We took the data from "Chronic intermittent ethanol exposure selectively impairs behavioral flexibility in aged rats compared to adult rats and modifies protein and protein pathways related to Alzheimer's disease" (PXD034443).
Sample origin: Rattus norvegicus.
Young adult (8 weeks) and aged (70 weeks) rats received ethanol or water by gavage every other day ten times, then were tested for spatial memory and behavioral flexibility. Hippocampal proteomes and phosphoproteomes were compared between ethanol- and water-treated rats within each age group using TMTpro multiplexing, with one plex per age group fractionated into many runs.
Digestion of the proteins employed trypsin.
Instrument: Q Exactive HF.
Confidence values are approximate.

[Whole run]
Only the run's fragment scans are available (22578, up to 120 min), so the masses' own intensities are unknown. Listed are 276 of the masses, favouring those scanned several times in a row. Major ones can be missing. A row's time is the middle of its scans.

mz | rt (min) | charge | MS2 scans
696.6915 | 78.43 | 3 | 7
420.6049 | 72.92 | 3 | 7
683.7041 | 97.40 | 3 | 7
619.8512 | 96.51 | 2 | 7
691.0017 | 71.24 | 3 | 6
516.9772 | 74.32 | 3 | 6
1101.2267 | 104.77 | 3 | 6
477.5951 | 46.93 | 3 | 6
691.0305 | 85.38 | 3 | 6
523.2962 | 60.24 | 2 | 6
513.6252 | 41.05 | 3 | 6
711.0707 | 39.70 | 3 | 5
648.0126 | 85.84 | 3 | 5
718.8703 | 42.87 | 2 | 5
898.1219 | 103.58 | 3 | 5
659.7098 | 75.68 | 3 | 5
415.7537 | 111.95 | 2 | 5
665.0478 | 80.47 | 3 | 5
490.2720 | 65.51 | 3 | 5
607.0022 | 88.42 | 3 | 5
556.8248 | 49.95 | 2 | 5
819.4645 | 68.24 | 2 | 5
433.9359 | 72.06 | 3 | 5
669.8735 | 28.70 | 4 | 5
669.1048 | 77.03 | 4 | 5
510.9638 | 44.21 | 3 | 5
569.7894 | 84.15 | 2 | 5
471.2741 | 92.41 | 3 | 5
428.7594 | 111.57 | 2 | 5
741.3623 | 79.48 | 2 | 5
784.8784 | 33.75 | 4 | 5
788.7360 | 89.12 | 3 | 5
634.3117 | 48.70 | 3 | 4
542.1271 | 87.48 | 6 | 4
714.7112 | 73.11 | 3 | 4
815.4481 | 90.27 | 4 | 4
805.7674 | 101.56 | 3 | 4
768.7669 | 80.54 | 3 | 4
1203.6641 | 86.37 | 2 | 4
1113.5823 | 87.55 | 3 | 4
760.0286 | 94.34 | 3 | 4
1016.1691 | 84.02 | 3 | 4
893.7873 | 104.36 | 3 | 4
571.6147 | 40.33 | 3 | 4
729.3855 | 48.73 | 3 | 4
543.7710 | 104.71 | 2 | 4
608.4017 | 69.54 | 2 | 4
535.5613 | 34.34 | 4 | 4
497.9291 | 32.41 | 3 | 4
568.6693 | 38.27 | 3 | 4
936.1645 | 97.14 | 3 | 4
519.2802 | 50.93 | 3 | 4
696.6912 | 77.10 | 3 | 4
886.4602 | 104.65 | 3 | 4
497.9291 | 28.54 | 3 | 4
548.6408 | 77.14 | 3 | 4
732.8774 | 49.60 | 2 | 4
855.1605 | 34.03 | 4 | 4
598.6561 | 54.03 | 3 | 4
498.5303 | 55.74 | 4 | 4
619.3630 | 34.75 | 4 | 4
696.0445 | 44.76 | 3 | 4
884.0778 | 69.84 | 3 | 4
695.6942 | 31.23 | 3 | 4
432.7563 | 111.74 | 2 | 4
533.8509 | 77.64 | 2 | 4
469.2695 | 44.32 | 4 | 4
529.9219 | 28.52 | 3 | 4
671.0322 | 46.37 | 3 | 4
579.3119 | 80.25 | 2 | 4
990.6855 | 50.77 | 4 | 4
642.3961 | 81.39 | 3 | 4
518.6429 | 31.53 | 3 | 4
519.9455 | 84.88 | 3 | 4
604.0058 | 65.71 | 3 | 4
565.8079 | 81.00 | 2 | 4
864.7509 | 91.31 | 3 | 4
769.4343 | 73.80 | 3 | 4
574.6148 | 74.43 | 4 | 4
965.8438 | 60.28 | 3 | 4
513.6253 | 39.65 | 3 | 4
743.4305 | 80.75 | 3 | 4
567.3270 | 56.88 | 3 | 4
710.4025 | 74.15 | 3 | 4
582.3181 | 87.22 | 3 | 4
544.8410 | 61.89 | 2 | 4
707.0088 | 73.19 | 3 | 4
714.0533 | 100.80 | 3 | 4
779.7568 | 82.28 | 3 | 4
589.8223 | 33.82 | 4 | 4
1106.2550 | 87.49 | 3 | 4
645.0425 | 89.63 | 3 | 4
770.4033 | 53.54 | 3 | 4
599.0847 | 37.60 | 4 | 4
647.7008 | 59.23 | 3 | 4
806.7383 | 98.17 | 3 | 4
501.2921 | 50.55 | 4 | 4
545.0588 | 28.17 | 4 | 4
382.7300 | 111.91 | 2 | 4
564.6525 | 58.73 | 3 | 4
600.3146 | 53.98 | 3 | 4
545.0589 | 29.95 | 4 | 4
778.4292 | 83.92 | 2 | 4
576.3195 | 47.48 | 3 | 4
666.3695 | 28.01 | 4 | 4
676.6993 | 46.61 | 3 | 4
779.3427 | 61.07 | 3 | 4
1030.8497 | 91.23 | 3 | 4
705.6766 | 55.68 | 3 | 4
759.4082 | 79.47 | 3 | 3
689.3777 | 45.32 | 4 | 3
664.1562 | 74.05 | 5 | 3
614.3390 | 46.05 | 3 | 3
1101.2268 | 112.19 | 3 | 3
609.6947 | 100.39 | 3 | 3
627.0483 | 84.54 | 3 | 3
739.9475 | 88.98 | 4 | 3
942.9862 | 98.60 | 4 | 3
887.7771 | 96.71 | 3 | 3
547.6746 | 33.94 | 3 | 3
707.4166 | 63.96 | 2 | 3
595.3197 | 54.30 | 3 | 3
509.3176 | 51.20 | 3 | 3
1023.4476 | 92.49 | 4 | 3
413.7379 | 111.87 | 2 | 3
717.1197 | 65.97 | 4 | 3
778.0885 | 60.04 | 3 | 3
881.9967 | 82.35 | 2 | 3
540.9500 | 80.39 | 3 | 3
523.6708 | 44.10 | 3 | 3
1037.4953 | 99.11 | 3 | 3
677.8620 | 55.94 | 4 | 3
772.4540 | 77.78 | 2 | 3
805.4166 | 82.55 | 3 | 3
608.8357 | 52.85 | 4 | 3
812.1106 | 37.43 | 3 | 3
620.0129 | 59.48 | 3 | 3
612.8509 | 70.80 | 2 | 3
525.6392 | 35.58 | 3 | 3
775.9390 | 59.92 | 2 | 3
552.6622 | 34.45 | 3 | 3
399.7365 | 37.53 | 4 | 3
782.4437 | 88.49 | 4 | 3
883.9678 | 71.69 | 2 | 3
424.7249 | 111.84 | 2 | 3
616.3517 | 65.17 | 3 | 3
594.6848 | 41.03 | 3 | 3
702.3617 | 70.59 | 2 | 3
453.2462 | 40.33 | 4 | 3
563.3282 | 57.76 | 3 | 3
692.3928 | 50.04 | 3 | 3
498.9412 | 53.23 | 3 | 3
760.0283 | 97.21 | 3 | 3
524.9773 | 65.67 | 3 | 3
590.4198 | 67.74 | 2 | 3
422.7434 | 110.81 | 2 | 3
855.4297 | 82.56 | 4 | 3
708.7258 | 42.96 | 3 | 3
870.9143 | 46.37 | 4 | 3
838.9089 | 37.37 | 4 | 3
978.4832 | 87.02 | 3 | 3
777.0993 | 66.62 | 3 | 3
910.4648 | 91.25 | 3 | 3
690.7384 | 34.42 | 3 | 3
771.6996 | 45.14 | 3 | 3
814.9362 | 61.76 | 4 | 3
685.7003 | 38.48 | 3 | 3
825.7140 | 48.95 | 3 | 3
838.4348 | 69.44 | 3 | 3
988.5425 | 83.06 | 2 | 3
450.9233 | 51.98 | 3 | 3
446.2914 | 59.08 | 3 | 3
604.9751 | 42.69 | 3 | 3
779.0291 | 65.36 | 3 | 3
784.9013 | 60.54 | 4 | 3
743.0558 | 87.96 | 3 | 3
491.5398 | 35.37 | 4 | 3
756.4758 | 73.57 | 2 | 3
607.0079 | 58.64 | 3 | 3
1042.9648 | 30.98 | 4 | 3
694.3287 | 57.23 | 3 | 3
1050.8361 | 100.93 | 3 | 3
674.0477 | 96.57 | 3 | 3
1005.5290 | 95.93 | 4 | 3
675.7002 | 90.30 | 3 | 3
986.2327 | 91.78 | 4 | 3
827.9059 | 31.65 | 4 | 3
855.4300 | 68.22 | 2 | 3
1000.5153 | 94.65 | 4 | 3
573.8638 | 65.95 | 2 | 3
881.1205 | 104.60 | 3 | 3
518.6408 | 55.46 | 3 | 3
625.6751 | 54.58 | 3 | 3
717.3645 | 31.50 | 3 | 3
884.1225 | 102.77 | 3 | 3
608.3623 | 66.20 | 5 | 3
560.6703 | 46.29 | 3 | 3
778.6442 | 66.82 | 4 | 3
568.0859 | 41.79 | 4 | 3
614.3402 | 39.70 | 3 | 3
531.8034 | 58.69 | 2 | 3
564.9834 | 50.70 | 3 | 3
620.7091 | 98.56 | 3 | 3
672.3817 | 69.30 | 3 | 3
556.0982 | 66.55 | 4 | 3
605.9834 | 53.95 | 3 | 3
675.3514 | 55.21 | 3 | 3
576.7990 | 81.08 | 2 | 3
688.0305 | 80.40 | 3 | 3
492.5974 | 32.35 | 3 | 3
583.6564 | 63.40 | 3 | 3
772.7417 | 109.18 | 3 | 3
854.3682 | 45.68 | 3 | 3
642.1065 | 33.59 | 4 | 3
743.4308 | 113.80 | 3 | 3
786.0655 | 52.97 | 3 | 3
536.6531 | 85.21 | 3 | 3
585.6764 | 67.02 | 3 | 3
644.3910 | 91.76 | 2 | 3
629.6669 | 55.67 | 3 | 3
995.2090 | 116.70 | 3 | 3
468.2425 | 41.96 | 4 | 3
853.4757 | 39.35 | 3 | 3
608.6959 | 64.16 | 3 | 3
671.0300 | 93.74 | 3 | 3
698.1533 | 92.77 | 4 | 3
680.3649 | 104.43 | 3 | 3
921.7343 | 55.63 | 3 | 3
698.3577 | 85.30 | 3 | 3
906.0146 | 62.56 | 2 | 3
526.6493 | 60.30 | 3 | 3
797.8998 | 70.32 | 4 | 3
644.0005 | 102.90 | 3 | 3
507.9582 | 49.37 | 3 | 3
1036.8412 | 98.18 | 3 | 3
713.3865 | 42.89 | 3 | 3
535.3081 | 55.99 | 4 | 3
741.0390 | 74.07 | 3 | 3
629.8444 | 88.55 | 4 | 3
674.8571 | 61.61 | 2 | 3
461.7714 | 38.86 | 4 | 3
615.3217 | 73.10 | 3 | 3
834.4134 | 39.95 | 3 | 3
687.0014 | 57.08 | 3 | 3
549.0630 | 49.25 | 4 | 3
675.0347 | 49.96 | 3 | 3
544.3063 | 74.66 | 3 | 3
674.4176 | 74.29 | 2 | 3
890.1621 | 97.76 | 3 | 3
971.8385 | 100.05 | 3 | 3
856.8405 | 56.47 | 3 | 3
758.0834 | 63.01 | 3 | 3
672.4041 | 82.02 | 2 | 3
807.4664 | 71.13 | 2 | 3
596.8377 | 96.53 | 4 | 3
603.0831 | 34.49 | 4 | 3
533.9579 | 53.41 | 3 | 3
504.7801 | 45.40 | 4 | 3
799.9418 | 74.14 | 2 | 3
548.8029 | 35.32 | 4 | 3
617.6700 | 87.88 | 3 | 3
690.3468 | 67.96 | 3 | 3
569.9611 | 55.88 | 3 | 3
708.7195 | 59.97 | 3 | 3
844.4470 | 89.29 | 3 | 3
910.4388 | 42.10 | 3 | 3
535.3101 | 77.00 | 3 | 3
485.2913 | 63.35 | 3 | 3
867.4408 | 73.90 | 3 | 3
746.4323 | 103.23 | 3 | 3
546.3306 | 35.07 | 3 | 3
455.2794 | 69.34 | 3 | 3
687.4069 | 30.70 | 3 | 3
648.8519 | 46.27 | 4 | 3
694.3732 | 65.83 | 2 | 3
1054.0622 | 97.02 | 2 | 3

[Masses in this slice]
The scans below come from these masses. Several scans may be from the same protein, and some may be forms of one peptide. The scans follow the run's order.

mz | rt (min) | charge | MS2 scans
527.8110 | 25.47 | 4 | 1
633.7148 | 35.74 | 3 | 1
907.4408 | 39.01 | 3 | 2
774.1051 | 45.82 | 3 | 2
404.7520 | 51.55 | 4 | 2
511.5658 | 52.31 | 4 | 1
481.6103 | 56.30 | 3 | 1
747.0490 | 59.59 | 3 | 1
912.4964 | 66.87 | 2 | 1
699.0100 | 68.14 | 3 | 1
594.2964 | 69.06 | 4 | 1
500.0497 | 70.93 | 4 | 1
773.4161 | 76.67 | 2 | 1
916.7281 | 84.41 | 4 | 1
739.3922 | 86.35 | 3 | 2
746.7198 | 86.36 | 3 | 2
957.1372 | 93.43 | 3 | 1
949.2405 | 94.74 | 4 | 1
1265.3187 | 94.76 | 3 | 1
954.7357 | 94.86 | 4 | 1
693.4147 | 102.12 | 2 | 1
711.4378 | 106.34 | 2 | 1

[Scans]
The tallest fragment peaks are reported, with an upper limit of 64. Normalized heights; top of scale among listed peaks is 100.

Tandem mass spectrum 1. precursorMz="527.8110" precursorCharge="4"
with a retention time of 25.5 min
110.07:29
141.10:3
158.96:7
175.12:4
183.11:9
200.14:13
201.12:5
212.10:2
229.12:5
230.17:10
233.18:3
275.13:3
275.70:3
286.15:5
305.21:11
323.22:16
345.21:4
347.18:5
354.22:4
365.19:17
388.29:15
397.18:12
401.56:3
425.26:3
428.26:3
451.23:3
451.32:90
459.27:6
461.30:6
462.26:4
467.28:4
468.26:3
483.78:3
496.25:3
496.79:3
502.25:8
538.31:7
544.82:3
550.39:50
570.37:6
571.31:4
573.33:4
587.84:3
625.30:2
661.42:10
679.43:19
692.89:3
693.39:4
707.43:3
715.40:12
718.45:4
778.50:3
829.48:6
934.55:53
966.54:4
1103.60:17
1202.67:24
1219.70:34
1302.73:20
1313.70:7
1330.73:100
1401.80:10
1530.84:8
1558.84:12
Peak assignments: nothing assigned
Proposed peptides: no confident match

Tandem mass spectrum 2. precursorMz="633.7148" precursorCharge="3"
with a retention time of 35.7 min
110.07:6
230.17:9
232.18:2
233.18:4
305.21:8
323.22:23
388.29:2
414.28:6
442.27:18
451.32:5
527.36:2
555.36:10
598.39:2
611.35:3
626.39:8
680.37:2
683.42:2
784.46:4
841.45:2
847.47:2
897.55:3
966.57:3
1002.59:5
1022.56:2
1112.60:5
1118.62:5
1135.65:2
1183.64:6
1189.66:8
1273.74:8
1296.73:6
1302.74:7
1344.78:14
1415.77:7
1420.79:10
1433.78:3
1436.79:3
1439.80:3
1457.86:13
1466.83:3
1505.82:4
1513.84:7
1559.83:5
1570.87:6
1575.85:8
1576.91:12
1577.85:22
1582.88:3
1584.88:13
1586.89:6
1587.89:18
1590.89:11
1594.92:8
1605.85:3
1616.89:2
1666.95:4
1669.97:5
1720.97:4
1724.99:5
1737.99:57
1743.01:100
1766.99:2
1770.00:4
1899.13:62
Peak assignments:
mz,ion
1899.13,parent+
442.27,b1+
1344.78,y7+
1457.86,y8+
555.36,b2+
626.39,b3+
305.21,whole tag
1273.74,y6+
414.28,a1+
110.07,H immonium
451.32,y1+
683.42,b4+
527.36,a2+
Proposed peptides:
  (+304.21)-HLAGMK(+304.21)DSK(+304.21) (99%)
Protein: Electron transfer flavoprotein subunit alpha, mitochondrial (Etfa, P13803)

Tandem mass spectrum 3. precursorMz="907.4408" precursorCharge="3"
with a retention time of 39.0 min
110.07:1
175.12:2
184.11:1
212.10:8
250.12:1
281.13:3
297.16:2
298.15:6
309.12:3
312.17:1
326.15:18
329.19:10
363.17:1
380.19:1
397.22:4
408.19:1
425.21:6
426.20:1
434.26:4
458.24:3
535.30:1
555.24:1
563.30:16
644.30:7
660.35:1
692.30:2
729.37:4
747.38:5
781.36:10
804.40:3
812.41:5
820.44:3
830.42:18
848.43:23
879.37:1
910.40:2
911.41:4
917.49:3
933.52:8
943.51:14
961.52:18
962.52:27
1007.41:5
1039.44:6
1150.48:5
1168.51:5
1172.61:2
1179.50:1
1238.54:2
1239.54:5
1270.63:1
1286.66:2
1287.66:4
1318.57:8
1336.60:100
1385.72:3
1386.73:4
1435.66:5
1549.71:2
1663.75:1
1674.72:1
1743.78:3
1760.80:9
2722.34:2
Peak assignments:
mz,ion
848.43,b5+
830.42,b5-H2O+
326.15,int. PNN
961.52,b6+
563.30,b2+
943.51,b6-H2O+
329.19,y3+
781.36,y7+
1318.57,y12-NH3+
933.52,a6+
644.30,y6+
1039.44,y9+
425.21,int. PNNV
747.38,b4+
1150.48,y10-NH3+
434.26,b1+
729.37,b4-H2O+
1386.73,b10+ 13C
458.24,y4+
820.44,a5+
1385.72,b10+
1238.54,y11+
1172.61,b8+
1286.66,b9+
910.40,y8+
692.30,int. PAQEEH
175.12,y1+
297.16,int. PAQ
555.24,int. PAQEE
426.20,int. PAQE
660.35,b3+
110.07,H immonium
312.17,y3-NH3+
535.30,a2+
Proposed peptides:
  (+304.21)-EEPSTLPNNVPAQEEHGEEPGR (99%)
Protein: A-kinase anchor protein 12 (Akap12, Q5QD51)

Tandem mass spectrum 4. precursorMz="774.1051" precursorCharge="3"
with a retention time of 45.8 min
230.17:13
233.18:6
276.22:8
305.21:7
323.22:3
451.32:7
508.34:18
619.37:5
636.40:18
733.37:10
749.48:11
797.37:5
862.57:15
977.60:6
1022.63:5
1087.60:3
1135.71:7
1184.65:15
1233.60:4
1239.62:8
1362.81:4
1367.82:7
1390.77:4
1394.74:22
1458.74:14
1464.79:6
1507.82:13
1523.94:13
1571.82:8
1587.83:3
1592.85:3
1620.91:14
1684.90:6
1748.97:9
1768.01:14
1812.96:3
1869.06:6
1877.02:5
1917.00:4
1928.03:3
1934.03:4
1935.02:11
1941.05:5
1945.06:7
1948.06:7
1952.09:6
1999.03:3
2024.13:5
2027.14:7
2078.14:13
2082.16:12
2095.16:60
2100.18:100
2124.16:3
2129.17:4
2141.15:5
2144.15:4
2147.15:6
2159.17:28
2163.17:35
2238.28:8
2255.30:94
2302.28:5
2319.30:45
Peak assignments:
mz,ion
1394.74,b7-CH4SO+
636.40,y3+
508.34,y2+
862.57,y5+
1458.74,b7+
1768.01,y10+
1620.91,b9-CH4SO+
1507.82,b8-CH4SO+
1523.94,y8+
749.48,y4+
733.37,b4-CH4SO+
1748.97,b10-CH4SO+
1571.82,b8+
305.21,whole tag
451.32,y1+
977.60,y6+
1684.90,b9+
1869.06,y11+
797.37,b4+
619.37,y3-NH3+
1812.96,b10+
Proposed peptides:
  (+304.21)-M(+15.99)TEDNK(+304.21)DLIQGK(+304.21) (99%)
Protein: Protein disulfide-isomerase A3 (Pdia3, P11598)

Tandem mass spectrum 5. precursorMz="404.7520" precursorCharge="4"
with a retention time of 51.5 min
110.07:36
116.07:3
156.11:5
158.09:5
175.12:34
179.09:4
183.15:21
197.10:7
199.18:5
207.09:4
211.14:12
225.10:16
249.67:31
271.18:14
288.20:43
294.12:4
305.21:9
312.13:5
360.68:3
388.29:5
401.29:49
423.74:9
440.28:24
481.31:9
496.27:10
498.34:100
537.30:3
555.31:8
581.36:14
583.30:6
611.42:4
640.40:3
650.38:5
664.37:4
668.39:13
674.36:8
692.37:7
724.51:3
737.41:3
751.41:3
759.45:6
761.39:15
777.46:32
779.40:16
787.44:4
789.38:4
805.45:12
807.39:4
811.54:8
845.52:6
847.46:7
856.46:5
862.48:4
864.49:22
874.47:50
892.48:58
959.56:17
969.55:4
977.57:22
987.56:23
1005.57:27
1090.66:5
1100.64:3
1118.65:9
Peak assignments:
mz,ion
498.34,y4+
892.48,b5+
874.47,b5-H2O+
401.29,y3+
288.20,y2+
110.07,H immonium
175.12,y1+
777.46,a4+
249.67,y4++
1005.57,b6+
987.56,b6-H2O+
977.57,a6+
864.49,a5+
183.15,int. LP-CO
225.10,int. SH
581.36,b2+
271.18,y2-NH3+
668.39,b3+
805.45,b4+
211.14,int. LP
305.21,whole tag
481.31,y4-NH3+
1118.65,b7+
811.54,y7+
197.10,int. SH-CO
312.13,int. SHS
650.38,b3-H2O+
1090.66,a7+
158.09,y1-NH3+
294.12,int. SHS-H2O
787.44,b4-H2O+
207.09,int. SH-H2O
611.42,y5+
1100.64,b7-H2O+
640.40,a3+
724.51,y6+
Proposed peptides:
  (+304.21)-IYSHSLLPIIR (99%)
Protein: Trifunctional purine biosynthetic protein adenosine-3 (Gart, A6JLG8)

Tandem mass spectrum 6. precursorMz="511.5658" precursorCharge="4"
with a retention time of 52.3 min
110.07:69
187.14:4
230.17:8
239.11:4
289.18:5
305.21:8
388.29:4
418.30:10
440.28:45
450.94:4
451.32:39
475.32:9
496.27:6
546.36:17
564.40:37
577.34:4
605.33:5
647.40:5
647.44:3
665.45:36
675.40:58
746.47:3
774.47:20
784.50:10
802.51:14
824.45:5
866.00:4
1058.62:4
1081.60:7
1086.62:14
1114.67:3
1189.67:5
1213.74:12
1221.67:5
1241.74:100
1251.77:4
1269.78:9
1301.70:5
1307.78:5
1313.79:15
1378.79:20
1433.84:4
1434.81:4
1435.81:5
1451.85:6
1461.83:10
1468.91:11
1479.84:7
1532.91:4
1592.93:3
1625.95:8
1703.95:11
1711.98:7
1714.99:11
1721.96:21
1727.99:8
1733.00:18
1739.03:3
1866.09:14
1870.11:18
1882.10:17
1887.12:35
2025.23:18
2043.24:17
Peak assignments:
mz,ion
110.07,H immonium
451.32,y1+
564.40,y2+
665.45,y3+
1378.79,b11+
546.36,b3+
2043.24,parent+
1461.83,b12-H2O+
418.30,b1+
475.32,b2+
305.21,whole tag
1625.95,y13+
1479.84,b12+
1451.85,a12+
647.44,y3-H2O+
1592.93,b13+
Proposed peptides:
  (+304.21)-LGASPLHVDLATLK(+304.21) (99%)
Protein: V-type proton ATPase subunit S1 (Atp6ap1, O54715)

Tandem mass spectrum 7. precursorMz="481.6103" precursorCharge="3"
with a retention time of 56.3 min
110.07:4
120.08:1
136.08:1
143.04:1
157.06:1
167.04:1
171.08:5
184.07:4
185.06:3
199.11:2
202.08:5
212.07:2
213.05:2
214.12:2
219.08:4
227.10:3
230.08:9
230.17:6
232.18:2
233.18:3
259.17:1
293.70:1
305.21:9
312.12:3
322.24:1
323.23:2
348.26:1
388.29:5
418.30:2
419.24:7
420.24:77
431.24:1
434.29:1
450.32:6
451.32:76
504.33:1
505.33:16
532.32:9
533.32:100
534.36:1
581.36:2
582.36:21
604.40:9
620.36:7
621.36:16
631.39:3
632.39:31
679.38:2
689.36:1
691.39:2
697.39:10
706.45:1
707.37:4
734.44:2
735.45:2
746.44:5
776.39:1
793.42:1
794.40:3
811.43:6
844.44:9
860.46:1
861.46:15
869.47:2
Peak assignments:
mz,ion
533.32,b2+
420.24,b1+
451.32,y1+
632.39,b3+
582.36,y2+
505.33,a2+
861.46,b5+
697.39,y3+
230.08,int. ND
305.21,whole tag
604.40,a3+
844.44,b5-NH3+
811.43,y4+
202.08,int. ND-CO
746.44,b4+
794.40,y4-NH3+
679.38,y3-H2O+
214.12,int. VN
793.42,y4-H2O+
434.29,y1-NH3+
Proposed peptides:
  (+304.21)-DLVNDMK(+304.21) (99%)
Protein: Annexin A5 (Anxa5, P14668)

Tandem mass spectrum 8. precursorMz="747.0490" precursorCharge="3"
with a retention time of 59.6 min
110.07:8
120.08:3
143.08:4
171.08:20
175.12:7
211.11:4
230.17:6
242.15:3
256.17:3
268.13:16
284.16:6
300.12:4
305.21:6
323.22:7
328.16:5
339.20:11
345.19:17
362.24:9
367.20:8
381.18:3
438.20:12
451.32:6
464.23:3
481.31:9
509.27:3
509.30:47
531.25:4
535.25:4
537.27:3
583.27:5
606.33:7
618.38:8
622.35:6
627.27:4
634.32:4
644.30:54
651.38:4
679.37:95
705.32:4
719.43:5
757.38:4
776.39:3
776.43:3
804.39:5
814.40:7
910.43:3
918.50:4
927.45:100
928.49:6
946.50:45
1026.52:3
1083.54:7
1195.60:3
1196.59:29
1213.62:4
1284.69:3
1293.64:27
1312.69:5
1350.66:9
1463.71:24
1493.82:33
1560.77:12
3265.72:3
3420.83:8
Peak assignments:
mz,ion
927.45,y9+
679.37,b4+
644.30,y6+
509.30,b2+
946.50,b7+
1196.59,y12+
1293.64,y13+
1463.71,y15+
171.08,int. P(+15.99)G
345.19,y3+
268.13,int. P(+15.99)GP
1560.77,y16+
438.20,int. P(+15.99)GPP(+15.99)G
481.31,a2+
1350.66,y14+
362.24,b1+
367.20,int. PP(+15.99)GV
1083.54,y11+
814.40,y8+
175.12,y1+
928.49,b7-H2O+
284.16,int. P(+15.99)GL
305.21,whole tag
622.35,b3+
1312.69,b11+
328.16,y3-NH3+
583.27,int. P(+15.99)GLP(+15.99)GE
143.08,int. P(+15.99)G-CO
531.25,y5+
1213.62,b10+
535.25,int. P(+15.99)GPP(+15.99)GP
918.50,a7+
651.38,a4+
627.27,y6-NH3+
211.11,int. PP(+15.99)
300.12,int. P(+15.99)GE
757.38,y7+
537.27,int. P(+15.99)GPP(+15.99)GV
1195.60,b10-H2O+
120.08,F immonium
776.43,b5+
910.43,y9-NH3+
381.18,int. P(+15.99)GPP(+15.99)
1284.69,a11+
1026.52,y10+
464.23,y9++
Proposed peptides:
  (+304.21)-GFP(+15.99)GPP(+15.99)GPP(+15.99)GVP(+15.99)GLP(+15.99)GEP(+15.99)GR (75%)
  something else (25%)
Protein: Collagen alpha-1(XVIII) chain (Col18a1, A0A8I6GLR1), if the peptide is right

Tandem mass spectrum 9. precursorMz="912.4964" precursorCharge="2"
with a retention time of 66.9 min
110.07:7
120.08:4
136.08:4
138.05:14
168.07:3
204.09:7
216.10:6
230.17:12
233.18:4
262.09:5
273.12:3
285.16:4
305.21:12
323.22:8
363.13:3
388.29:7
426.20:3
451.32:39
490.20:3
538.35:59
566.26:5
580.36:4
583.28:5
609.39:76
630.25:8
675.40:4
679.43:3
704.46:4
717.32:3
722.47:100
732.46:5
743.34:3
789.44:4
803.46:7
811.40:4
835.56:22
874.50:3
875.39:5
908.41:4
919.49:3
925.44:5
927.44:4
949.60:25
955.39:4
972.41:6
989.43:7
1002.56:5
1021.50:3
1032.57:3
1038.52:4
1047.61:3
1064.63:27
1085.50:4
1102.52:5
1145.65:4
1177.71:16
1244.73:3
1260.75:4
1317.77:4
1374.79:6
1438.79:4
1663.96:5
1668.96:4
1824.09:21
Peak assignments:
mz,ion
722.47,y4+
609.39,y3+
538.35,y2+
451.32,y1+
1064.63,y7+
949.60,y6+
835.56,y5+
1177.71,y8+
305.21,whole tag
630.25,b7-NH3+
989.43,b10+
972.41,b10-NH3+
1374.79,y11-CH4SO+
216.10,int. NT
583.28,b7-CH4SO+
262.09,int. GGM(+15.99)
875.39,b9+
1102.52,b11+
925.44,b10-CH4SO+
1317.77,y10-CH4SO+
1038.52,b11-CH4SO+
285.16,b3+
704.46,y4-H2O+
1260.75,y9-CH4SO+
1085.50,b11-NH3+
811.40,b9-CH4SO+
1438.79,y11+
273.12,int. GNT
490.20,int. M(+15.99)LDN
363.13,int. TGGM(+15.99)
426.20,b5-NH3+
743.34,b8-NH3+
1047.61,y7-NH3+
Proposed peptides:
  IGNTGGM(+15.99)LDNILASK(+304.21) (99%)
Protein: ATP-citrate synthase (Acly, P16638)

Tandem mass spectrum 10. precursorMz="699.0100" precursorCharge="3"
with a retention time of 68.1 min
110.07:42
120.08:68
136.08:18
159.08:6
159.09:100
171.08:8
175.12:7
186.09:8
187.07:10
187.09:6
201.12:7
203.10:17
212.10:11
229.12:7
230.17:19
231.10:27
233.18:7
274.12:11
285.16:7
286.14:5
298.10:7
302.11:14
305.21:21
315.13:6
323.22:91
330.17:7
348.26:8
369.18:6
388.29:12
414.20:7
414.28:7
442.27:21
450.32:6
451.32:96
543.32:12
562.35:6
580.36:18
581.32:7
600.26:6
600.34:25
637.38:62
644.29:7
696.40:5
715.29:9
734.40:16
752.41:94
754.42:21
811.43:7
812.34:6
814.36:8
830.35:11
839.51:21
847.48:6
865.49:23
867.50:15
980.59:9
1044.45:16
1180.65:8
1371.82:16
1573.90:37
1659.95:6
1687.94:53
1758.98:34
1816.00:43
Peak assignments:
mz,ion
159.09,W immonium
451.32,y1+
752.41,y4+
637.38,y3+
231.10,b2+
865.49,y5+
305.21,whole tag
580.36,y2+
203.10,a2+
1044.45,b10+
734.40,y4-H2O+
830.35,b8+
414.20,int. EVGQ
644.29,b6+
285.16,int. VGQ
330.17,b3+
812.34,b8-H2O+
847.48,y5-H2O+
562.35,y2-H2O+
315.13,int. GQE
369.18,b4-H2O+
286.14,int. EVG
Proposed peptides:
  TEVGQEGEVDWLDGEK(+304.21) (99%)
Protein: A-kinase anchor protein 12 (Akap12, Q5QD51)

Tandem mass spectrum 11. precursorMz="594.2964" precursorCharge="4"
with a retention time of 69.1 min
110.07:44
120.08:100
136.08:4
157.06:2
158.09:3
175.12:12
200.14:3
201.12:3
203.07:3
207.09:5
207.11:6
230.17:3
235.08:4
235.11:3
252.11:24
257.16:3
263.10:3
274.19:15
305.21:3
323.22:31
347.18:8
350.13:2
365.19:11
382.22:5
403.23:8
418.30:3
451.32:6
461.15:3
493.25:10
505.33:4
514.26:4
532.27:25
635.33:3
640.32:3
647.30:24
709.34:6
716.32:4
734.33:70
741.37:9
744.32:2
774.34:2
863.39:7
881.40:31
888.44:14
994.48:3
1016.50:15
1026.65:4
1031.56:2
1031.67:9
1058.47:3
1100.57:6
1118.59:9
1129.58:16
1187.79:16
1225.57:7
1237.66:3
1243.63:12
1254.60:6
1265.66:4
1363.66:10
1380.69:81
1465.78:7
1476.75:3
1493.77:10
Peak assignments:
mz,ion
120.08,F immonium
1380.69,b9+
734.33,y6+
110.07,H immonium
881.40,y7+
532.27,y4+
647.30,y5+
274.19,y2+
175.12,y1+
1493.77,b10+
1363.66,b9-NH3+
1118.59,b7+
403.23,y3+
1465.78,a10+
863.39,y7-H2O+
207.11,int. FS-CO
1100.57,b7-H2O+
1265.66,b8+
716.32,y6-H2O+
514.26,y4-H2O+
203.07,int. SD
1237.66,a8+
257.16,y2-NH3+
235.11,int. FS
158.09,y1-NH3+
461.15,int. SDEE
263.10,int. FD
994.48,y8+
305.21,whole tag
1476.75,b10-NH3+
1031.56,b6+
350.13,int. SFD
Proposed peptides:
  (+304.21)-HNIQFSSFDIFSDEEVR (99%)
Protein: Glutaredoxin-3 (Glrx3, Q9JLZ1)

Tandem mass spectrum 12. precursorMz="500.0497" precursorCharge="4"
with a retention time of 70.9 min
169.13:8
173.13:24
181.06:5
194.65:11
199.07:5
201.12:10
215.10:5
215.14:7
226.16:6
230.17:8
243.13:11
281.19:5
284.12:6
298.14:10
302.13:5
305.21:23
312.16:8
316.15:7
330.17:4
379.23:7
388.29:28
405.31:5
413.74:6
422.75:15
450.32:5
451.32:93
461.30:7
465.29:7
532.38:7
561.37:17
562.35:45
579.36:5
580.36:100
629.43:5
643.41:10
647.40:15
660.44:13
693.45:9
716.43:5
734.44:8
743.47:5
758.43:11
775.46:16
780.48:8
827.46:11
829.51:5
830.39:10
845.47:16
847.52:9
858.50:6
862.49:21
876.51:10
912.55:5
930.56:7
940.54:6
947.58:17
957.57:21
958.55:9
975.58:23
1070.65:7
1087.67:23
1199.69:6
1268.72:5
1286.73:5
Peak assignments:
mz,ion
580.36,y2+
451.32,y1+
562.35,y2-H2O+
173.13,int. SL-CO
305.21,whole tag
975.58,b6+
957.57,b6-H2O+
862.49,b5+
561.37,b2+
947.58,a6+
845.47,b5-NH3+
775.46,b4+
422.75,b5-H2O++
647.40,int. K(+304.21)VD
660.44,b3+
243.13,int. LE
758.43,b4-NH3+
298.14,int. DSL-H2O
643.41,b3-NH3+
201.12,int. SL
958.55,b6-NH3+
693.45,y3+
780.48,y4+
312.16,int. LES-H2O
734.44,int. K(+304.21)VDS
379.23,b4-H2O++
215.14,int. LE-CO
316.15,int. DSL
532.38,int. K(+304.21)V
1070.65,b7-H2O+
226.16,y1++
284.12,int. VDS-H2O
1199.69,b8-H2O+
302.13,int. VDS
215.10,int. VD
281.19,b2++
1286.73,b9-H2O+
330.17,int. LES
Proposed peptides:
  QK(+304.21)VDSLLESLEK(+304.21) (99%)
Protein: Heterogeneous nuclear ribonucleoprotein C (Hnrnpc, G3V9R8)

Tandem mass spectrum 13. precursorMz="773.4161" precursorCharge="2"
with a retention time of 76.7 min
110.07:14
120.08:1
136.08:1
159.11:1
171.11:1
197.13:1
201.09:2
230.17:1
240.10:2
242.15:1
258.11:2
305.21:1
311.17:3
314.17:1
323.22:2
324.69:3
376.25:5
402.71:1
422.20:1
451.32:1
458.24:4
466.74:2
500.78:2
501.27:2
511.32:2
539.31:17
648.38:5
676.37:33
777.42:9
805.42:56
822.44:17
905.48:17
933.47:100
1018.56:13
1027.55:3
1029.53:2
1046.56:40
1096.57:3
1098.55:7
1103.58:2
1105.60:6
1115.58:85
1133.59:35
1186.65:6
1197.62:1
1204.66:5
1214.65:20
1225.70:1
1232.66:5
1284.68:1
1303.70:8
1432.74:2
Peak assignments: nothing assigned
Proposed peptides: unassigned

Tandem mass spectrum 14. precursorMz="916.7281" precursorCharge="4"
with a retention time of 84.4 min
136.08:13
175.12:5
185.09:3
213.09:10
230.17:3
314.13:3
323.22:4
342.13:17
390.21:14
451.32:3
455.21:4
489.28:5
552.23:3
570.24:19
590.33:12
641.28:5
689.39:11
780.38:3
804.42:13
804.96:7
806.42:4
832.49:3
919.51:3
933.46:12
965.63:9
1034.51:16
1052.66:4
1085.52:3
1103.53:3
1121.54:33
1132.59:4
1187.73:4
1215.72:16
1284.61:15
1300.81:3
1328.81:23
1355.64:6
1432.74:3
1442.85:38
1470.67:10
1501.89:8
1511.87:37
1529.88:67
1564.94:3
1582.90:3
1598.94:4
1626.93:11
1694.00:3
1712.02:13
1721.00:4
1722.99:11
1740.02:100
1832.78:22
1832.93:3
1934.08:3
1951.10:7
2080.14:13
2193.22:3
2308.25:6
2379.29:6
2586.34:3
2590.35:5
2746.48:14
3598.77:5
Peak assignments:
mz,ion
1740.02,b10+
1529.88,b8+
1442.85,b7+
1511.87,b8-H2O+
1121.54,y10+
1328.81,b6+
570.24,int. PDEID
342.13,int. PDE
1215.72,b5+
1034.51,y9+
1284.61,y11+
390.21,y3+
1712.02,a10+
804.42,y7+
136.08,Y immonium
933.46,y8+
590.33,y5+
689.39,y6+
1626.93,b9+
1722.99,b10-NH3+
1470.67,y13+
213.09,int. PD
965.63,b3+
1501.89,a8+
804.96,b9-H2O++
1355.64,y12+
175.12,y1+
489.28,y4+
641.28,int. PDEIDA
1598.94,a9+
1052.66,b4+
455.21,int. LPDE
1187.73,a5+
1103.53,y10-H2O+
1300.81,a6+
1934.08,b12-H2O+
185.09,int. SP
Proposed peptides:
  (+304.21)-K(+304.21)LDSYLNSPLPDEIDAYSTEDVTVSQR (99%)
Protein: Chloride intracellular channel protein 6 (Clic6, Q811Q2)

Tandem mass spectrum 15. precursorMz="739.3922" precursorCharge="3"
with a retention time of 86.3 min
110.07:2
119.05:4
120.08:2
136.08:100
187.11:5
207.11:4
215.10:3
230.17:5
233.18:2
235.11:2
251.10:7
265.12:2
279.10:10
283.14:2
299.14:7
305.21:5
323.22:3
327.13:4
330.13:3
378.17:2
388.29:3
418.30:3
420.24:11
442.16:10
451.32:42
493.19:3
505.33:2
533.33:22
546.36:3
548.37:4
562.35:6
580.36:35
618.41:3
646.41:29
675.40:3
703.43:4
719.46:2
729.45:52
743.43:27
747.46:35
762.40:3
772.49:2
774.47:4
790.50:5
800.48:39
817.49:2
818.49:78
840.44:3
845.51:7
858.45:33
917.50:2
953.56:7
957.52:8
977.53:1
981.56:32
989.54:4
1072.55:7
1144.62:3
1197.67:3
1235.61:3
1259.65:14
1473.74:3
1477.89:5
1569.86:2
Peak assignments:
mz,ion
136.08,Y immonium
818.49,b5+
729.45,b4-H2O+
451.32,y1+
800.48,b5-H2O+
747.46,b4+
580.36,y2+
858.45,y4+
981.56,b6+
646.41,b3+
743.43,y3+
533.33,b2+
1259.65,b8+
420.24,b1+
279.10,int. YD
442.16,int. YYD
957.52,y5+
251.10,int. YD-CO
1072.55,y6+
953.56,a6+
299.14,int. YY-CO
562.35,y2-H2O+
305.21,whole tag
790.50,a5+
187.11,int. DV-CO
207.11,int. AY-CO
327.13,int. YY
493.19,int. YDVD
215.10,int. DV
1144.62,b7+
840.44,y4-H2O+
618.41,a3+
1473.74,b10+
1235.61,y7+
330.13,int. DVD
235.11,int. AY
719.46,a4+
505.33,a2+
378.17,int. YDV
Proposed peptides:
  (+304.21)-DLLTAYYDVDYEK(+304.21) (99%)
Protein: Protein disulfide-isomerase A3 (Pdia3, P11598)

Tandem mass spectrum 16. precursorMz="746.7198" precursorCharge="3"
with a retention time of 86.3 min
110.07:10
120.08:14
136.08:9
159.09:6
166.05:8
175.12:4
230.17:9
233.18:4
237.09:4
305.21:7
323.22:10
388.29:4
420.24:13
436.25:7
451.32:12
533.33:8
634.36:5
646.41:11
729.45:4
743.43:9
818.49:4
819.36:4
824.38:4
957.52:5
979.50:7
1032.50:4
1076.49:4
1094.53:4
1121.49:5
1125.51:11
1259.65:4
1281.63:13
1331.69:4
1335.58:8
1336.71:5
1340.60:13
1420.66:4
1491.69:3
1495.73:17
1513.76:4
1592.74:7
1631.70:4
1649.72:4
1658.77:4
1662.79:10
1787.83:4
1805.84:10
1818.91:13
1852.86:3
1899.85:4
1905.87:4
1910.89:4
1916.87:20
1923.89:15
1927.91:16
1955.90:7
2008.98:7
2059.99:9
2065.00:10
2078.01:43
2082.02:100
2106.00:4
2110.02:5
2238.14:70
Compared with scan 15, the neutral mass is about 21.98 Da heavier. Shared peaks include that scan's b1+, b2+, b3+, b5+, y1+, y3+ and y5+. Shifted by that mass: that scan's b8+ to 1281.63, b10+ to 1495.73, y6+ to 1094.53.
Peak assignments:
mz,ion
2238.14,parent+
1495.73,b10+
420.24,b1+
1281.63,b8+
1818.91,y12+
451.32,y1+
646.41,b3+
136.08,Y immonium
743.43,y3+
533.33,b2+
305.21,whole tag
1592.74,y10+
957.52,y5+
1658.77,b11+
729.45,b4-H2O+
1787.83,b12+
818.49,b5+
1420.66,y8+
1094.53,y6+
1491.69,y9+
Proposed peptides:
  (+304.21)-DLLTAYYDVDYEK(+304.21) plus a sodium ion in place of a proton (+21.982 Da), site not determined (90%)
Protein: Protein disulfide-isomerase A3 (Pdia3, P11598)

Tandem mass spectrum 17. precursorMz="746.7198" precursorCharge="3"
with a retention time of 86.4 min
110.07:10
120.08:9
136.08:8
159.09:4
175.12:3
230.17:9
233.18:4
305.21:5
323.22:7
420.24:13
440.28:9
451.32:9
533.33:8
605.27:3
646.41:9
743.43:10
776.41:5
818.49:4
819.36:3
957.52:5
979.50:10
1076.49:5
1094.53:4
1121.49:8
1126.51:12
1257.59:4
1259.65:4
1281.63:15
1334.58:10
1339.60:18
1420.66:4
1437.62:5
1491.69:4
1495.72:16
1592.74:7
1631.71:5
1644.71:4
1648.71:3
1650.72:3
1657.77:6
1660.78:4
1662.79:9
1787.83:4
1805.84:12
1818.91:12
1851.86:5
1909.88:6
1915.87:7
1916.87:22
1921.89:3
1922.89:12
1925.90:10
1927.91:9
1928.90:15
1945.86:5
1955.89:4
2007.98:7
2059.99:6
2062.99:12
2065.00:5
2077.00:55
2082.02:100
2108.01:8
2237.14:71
Same precursor as scan 16 and at about the same time. Recurring here: scan 16's y1+, y3+, y5+, y6+, y8+, y9+, y10+ and y12+.
Peak assignments:
mz,ion
1495.72,b10+
1281.63,b8+
420.24,b1+
1818.91,y12+
743.43,y3+
451.32,y1+
646.41,b3+
533.33,b2+
136.08,Y immonium
1592.74,y10+
305.21,whole tag
957.52,y5+
1420.66,y8+
1787.83,b12+
1257.59,y7+
818.49,b5+
1491.69,y9+
1094.53,y6+
Proposed peptides:
  (+304.21)-DLLTAYYDVDYEK(+304.21) with a sodium ion in place of a proton (+21.982 Da) (unlocalised) (90%)
Protein: Protein disulfide-isomerase A3 (Pdia3, P11598)

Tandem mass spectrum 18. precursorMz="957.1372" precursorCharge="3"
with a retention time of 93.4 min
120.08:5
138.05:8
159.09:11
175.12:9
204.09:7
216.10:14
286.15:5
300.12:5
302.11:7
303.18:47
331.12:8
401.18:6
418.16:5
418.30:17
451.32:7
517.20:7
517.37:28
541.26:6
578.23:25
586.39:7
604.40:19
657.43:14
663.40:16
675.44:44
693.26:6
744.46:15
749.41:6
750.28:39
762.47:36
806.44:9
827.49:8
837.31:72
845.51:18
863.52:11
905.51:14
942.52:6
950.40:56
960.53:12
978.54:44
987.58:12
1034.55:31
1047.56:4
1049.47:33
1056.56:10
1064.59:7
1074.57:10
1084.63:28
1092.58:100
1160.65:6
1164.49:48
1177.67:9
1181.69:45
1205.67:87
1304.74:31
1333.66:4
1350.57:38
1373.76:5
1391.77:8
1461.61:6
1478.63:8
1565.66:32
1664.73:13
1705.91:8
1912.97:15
Peak assignments:
mz,ion
1092.58,b8+
1205.67,b9+
837.31,y7+
950.40,y8+
1164.49,y10+
303.18,y2+
978.54,b7+
675.44,b4+
750.28,y6+
1350.57,y11+
762.47,b5+
1049.47,y9+
1565.66,y13+
1304.74,b10+
517.37,b2+
578.23,y4+
604.40,b3+
845.51,b6-H2O+
418.30,b1+
744.46,b5-H2O+
216.10,int. SQ
657.43,b4-H2O+
1664.73,y14+
960.53,b7-H2O+
863.52,b6+
159.09,W immonium
1074.57,b8-H2O+
175.12,y1+
1177.67,a9+
331.12,int. TDN
1478.63,y12+
1391.77,b11+
1705.91,b13+
517.20,int. SQWD
1064.59,a8+
586.39,b3-H2O+
302.11,int. WD
693.26,y5+
401.18,y3-NH3+
1461.61,y12-NH3+
286.15,y2-NH3+
1373.76,b11-H2O+
418.16,int. STDN
Proposed peptides:
  (+304.21)-LVSASTDNIVSQWDVLSGDC(+57.02)DQR (99%)
Protein: Retinoblastoma-binding protein 5 (Rbbp5, A6IC52)

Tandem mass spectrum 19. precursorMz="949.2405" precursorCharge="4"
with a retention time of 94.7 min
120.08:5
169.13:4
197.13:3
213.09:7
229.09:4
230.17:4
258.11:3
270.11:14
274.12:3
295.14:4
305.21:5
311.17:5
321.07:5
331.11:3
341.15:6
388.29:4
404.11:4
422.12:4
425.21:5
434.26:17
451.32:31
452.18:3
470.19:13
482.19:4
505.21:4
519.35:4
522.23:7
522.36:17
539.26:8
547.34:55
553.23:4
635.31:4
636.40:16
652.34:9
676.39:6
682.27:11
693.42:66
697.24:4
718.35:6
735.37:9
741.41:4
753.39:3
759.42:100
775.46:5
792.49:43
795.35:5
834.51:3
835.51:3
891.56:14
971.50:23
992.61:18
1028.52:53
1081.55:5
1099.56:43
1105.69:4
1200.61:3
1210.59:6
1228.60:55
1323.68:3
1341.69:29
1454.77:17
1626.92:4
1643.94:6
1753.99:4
Peak assignments:
mz,ion
759.42,b4+
693.42,y4+
547.34,b2+
1228.60,b9+
1028.52,b7+
1099.56,b8+
792.49,y5+
451.32,y1+
1341.69,b10+
971.50,b6+
992.61,y7+
1454.77,b11+
522.36,y2+
434.26,b1+
636.40,y3+
270.11,int. PDG
891.56,y6+
470.19,int. PDGAE
652.34,int. PVNNNL
539.26,int. PVNNN
213.09,int. PD
676.39,y4-NH3+
1643.94,y13+
1210.59,b9-H2O+
341.15,int. PDGA
311.17,int. PVN
775.46,y5-NH3+
321.07,int. C(+57.02)C(+57.02)
120.08,F immonium
425.21,int. PVNN
305.21,whole tag
1081.55,b8-H2O+
422.12,int. C(+57.02)C(+57.02)T
1105.69,y8+
519.35,a2+
229.09,int. NN
482.19,int. PDPDG
404.11,int. C(+57.02)C(+57.02)T-H2O
1626.92,y13-NH3+
1753.99,y14-H2O+
169.13,int. PV-CO
553.23,int. PDPDGA
741.41,b4-H2O+
1323.68,b10-H2O+
197.13,int. PV
274.12,int. LC(+57.02)
258.11,int. GAE
1200.61,a9+
Proposed peptides:
  (+304.21)-EIPDPDGAELLC(+57.02)C(+57.02)TFQPVNNNLTVVGNAK(+304.21) (99%)
Protein: WD repeat domain 13 (Wdr13, G3V6Q3)

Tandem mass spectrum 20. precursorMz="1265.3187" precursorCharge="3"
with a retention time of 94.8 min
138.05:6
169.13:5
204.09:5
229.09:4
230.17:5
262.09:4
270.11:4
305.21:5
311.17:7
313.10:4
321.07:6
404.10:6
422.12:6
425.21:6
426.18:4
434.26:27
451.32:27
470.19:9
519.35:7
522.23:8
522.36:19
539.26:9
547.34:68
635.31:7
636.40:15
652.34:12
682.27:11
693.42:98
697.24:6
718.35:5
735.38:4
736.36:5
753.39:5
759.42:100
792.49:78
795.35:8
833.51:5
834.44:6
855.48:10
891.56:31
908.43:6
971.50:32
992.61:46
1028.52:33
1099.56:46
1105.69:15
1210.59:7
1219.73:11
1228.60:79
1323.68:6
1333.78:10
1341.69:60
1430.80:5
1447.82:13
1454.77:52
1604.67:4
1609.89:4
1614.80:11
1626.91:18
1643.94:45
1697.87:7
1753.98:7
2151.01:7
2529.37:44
Same neutral mass as scan 19, at another charge and at about the same time. The peaks in common include that scan's y2+, y3+, y4+, y5+, y6+, y7+, y8+ and y13+.
Peak assignments:
mz,ion
759.42,b4+
693.42,y4+
1228.60,b9+
792.49,y5+
547.34,b2+
1341.69,b10+
1454.77,b11+
1099.56,b8+
992.61,y7+
1643.94,y13+
1028.52,b7+
971.50,b6+
891.56,y6+
451.32,y1+
434.26,b1+
522.36,y2+
1626.91,y13-NH3+
636.40,y3+
1105.69,y8+
1447.82,y11+
652.34,int. PVNNNL
1219.73,y9+
1614.80,b12+
1333.78,y10+
539.26,int. PVNNN
470.19,int. PDGAE
519.35,a2+
311.17,int. PVN
1210.59,b9-H2O+
2151.01,b16+
1753.98,y14-H2O+
404.10,int. C(+57.02)C(+57.02)T-H2O
321.07,int. C(+57.02)C(+57.02)
1323.68,b10-H2O+
422.12,int. C(+57.02)C(+57.02)T
425.21,int. PVNN
1430.80,y11-NH3+
305.21,whole tag
229.09,int. NN
270.11,int. PDG
262.09,int. C(+57.02)T
Proposed peptides:
  (+304.21)-EIPDPDGAELLC(+57.02)C(+57.02)TFQPVNNNLTVVGNAK(+304.21) (99%)
Protein: WD repeat domain 13 (Wdr13, G3V6Q3)

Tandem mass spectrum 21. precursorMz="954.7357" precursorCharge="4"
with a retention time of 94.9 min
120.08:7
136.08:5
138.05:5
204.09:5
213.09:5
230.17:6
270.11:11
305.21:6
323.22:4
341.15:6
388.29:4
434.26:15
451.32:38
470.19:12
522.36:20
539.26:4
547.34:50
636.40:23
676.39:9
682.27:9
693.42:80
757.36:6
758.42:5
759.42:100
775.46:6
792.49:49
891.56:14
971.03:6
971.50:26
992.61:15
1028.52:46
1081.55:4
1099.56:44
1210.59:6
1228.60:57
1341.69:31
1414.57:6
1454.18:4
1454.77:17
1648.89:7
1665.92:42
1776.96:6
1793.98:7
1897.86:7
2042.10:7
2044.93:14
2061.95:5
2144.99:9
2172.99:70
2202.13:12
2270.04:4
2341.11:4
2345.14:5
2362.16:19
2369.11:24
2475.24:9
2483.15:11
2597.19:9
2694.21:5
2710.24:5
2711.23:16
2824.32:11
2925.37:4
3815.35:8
Peak assignments: nothing assigned
Proposed peptides: no peptide assigned

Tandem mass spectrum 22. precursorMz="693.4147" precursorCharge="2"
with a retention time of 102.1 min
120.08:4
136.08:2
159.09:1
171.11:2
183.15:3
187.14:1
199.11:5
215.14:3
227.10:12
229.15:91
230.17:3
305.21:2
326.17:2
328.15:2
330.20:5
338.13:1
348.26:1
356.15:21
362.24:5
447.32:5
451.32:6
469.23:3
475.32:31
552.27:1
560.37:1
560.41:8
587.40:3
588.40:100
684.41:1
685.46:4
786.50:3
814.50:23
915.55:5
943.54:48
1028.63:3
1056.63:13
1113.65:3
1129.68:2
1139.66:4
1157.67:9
Peak assignments:
mz,ion
588.40,b3+
229.15,y2+
943.54,b6+
475.32,b2+
814.50,b5+
356.15,int. PEE
1056.63,b7+
227.10,int. PE
1157.67,b8+
560.41,a3+
330.20,y3+
199.11,int. TP
915.55,a6+
362.24,b1+
447.32,a2+
685.46,b4+
1139.66,b8-H2O+
215.14,int. LT
469.23,int. LPEE
1028.63,a7+
786.50,a5+
305.21,whole tag
1129.68,a8+
171.11,int. TP-CO
338.13,int. PEE-H2O
684.41,parent-H2O++
187.14,int. LT-CO
Proposed peptides:
  (+304.21)-GLLPEELTPL (99%)
Protein: Electron transfer flavoprotein subunit alpha, mitochondrial (Etfa, P13803)

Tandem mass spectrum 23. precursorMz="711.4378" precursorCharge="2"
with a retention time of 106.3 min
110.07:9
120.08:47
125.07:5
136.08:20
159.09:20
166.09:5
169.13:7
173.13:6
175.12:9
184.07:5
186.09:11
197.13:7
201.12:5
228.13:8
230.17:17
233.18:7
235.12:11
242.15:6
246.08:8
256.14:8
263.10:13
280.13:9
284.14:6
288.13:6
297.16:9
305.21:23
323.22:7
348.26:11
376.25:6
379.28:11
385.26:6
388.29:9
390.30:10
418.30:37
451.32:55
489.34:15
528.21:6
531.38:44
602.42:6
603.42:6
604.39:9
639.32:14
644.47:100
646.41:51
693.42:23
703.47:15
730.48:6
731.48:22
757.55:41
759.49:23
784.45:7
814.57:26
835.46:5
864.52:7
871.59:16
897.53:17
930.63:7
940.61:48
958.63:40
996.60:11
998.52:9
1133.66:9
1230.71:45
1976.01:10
Peak assignments:
mz,ion
644.47,b3+
940.61,b7-H2O+
120.08,F immonium
531.38,b2+
757.55,b4+
958.63,b7+
418.30,b1+
814.57,b5+
305.21,whole tag
871.59,b6+
263.10,y2-NH3+
186.09,int. AN
390.30,a1+
280.13,y2+
228.13,int. IGG
930.63,a7+
173.13,int. SI-CO
166.09,y1+
201.12,int. SI
Proposed peptides:
  (+304.21)-ILIIGGSIANF (99%)
Protein: ATP-citrate synthase (Acly, P16638)

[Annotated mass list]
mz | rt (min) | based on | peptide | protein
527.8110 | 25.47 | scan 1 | no label | -
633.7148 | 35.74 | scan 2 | (+304.21)-HLAGMK(+304.21)DSK(+304.21) | Etfa
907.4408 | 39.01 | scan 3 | (+304.21)-EEPSTLPNNVPAQEEHGEEPGR | Akap12
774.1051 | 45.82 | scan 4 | (+304.21)-M(+15.99)TEDNK(+304.21)DLIQGK(+304.21) | Pdia3
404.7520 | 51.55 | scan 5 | (+304.21)-IYSHSLLPIIR | Gart
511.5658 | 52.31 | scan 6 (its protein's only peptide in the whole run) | (+304.21)-LGASPLHVDLATLK(+304.21) | Atp6ap1 (rests on one peptide)
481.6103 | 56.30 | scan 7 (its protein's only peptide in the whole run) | (+304.21)-DLVNDMK(+304.21) | Anxa5 (rests on one peptide)
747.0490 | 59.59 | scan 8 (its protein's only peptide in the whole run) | (+304.21)-GFP(+15.99)GPP(+15.99)GPP(+15.99)GVP(+15.99)GLP(+15.99)GEP(+15.99)GR (uncertain) | Col18a1, if the peptide is right (rests on one peptide)
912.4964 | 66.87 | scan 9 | IGNTGGM(+15.99)LDNILASK(+304.21) | Acly
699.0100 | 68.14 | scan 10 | TEVGQEGEVDWLDGEK(+304.21) | Akap12
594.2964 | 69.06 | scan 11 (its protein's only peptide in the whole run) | (+304.21)-HNIQFSSFDIFSDEEVR | Glrx3 (rests on one peptide)
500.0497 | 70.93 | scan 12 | QK(+304.21)VDSLLESLEK(+304.21) | Hnrnpc
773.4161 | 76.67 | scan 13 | no label | -
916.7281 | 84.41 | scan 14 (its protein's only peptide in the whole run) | (+304.21)-K(+304.21)LDSYLNSPLPDEIDAYSTEDVTVSQR | Clic6 (rests on one peptide)
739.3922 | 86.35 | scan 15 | (+304.21)-DLLTAYYDVDYEK(+304.21) | Pdia3
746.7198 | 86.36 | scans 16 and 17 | (+304.21)-DLLTAYYDVDYEK(+304.21) with a sodium ion in place of a proton (+21.982 Da); the site is not settled | Pdia3
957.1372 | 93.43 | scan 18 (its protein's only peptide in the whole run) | (+304.21)-LVSASTDNIVSQWDVLSGDC(+57.02)DQR | Rbbp5 (rests on one peptide)
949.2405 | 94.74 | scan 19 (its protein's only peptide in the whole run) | (+304.21)-EIPDPDGAELLC(+57.02)C(+57.02)TFQPVNNNLTVVGNAK(+304.21) | Wdr13 (rests on one peptide)
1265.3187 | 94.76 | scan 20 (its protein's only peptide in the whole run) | (+304.21)-EIPDPDGAELLC(+57.02)C(+57.02)TFQPVNNNLTVVGNAK(+304.21) | Wdr13 (rests on one peptide)
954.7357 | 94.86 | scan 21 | no label | -
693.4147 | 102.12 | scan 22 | (+304.21)-GLLPEELTPL | Etfa
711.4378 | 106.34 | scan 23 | (+304.21)-ILIIGGSIANF | Acly

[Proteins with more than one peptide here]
- Scans 2 and 22: 2 peptides of Electron transfer flavoprotein subunit alpha, mitochondrial (Etfa, P13803). These scans cover residues 86-95 and 286-294 of its 333 residues.
- Scans 3 and 10: 2 peptides of A-kinase anchor protein 12 (Akap12, Q5QD51). These scans cover residues 1187-1208 and 1229-1244 of its 1687 residues.
- Scans 4, 15, 16 and 17: 2 peptides of Protein disulfide-isomerase A3 (Pdia3, P11598). These scans cover residues 247-271 of its 505 residues.
- Scans 9 and 23: 2 peptides of ATP-citrate synthase (Acly, P16638). These scans cover residues 337-347 and 635-649 of its 1100 residues.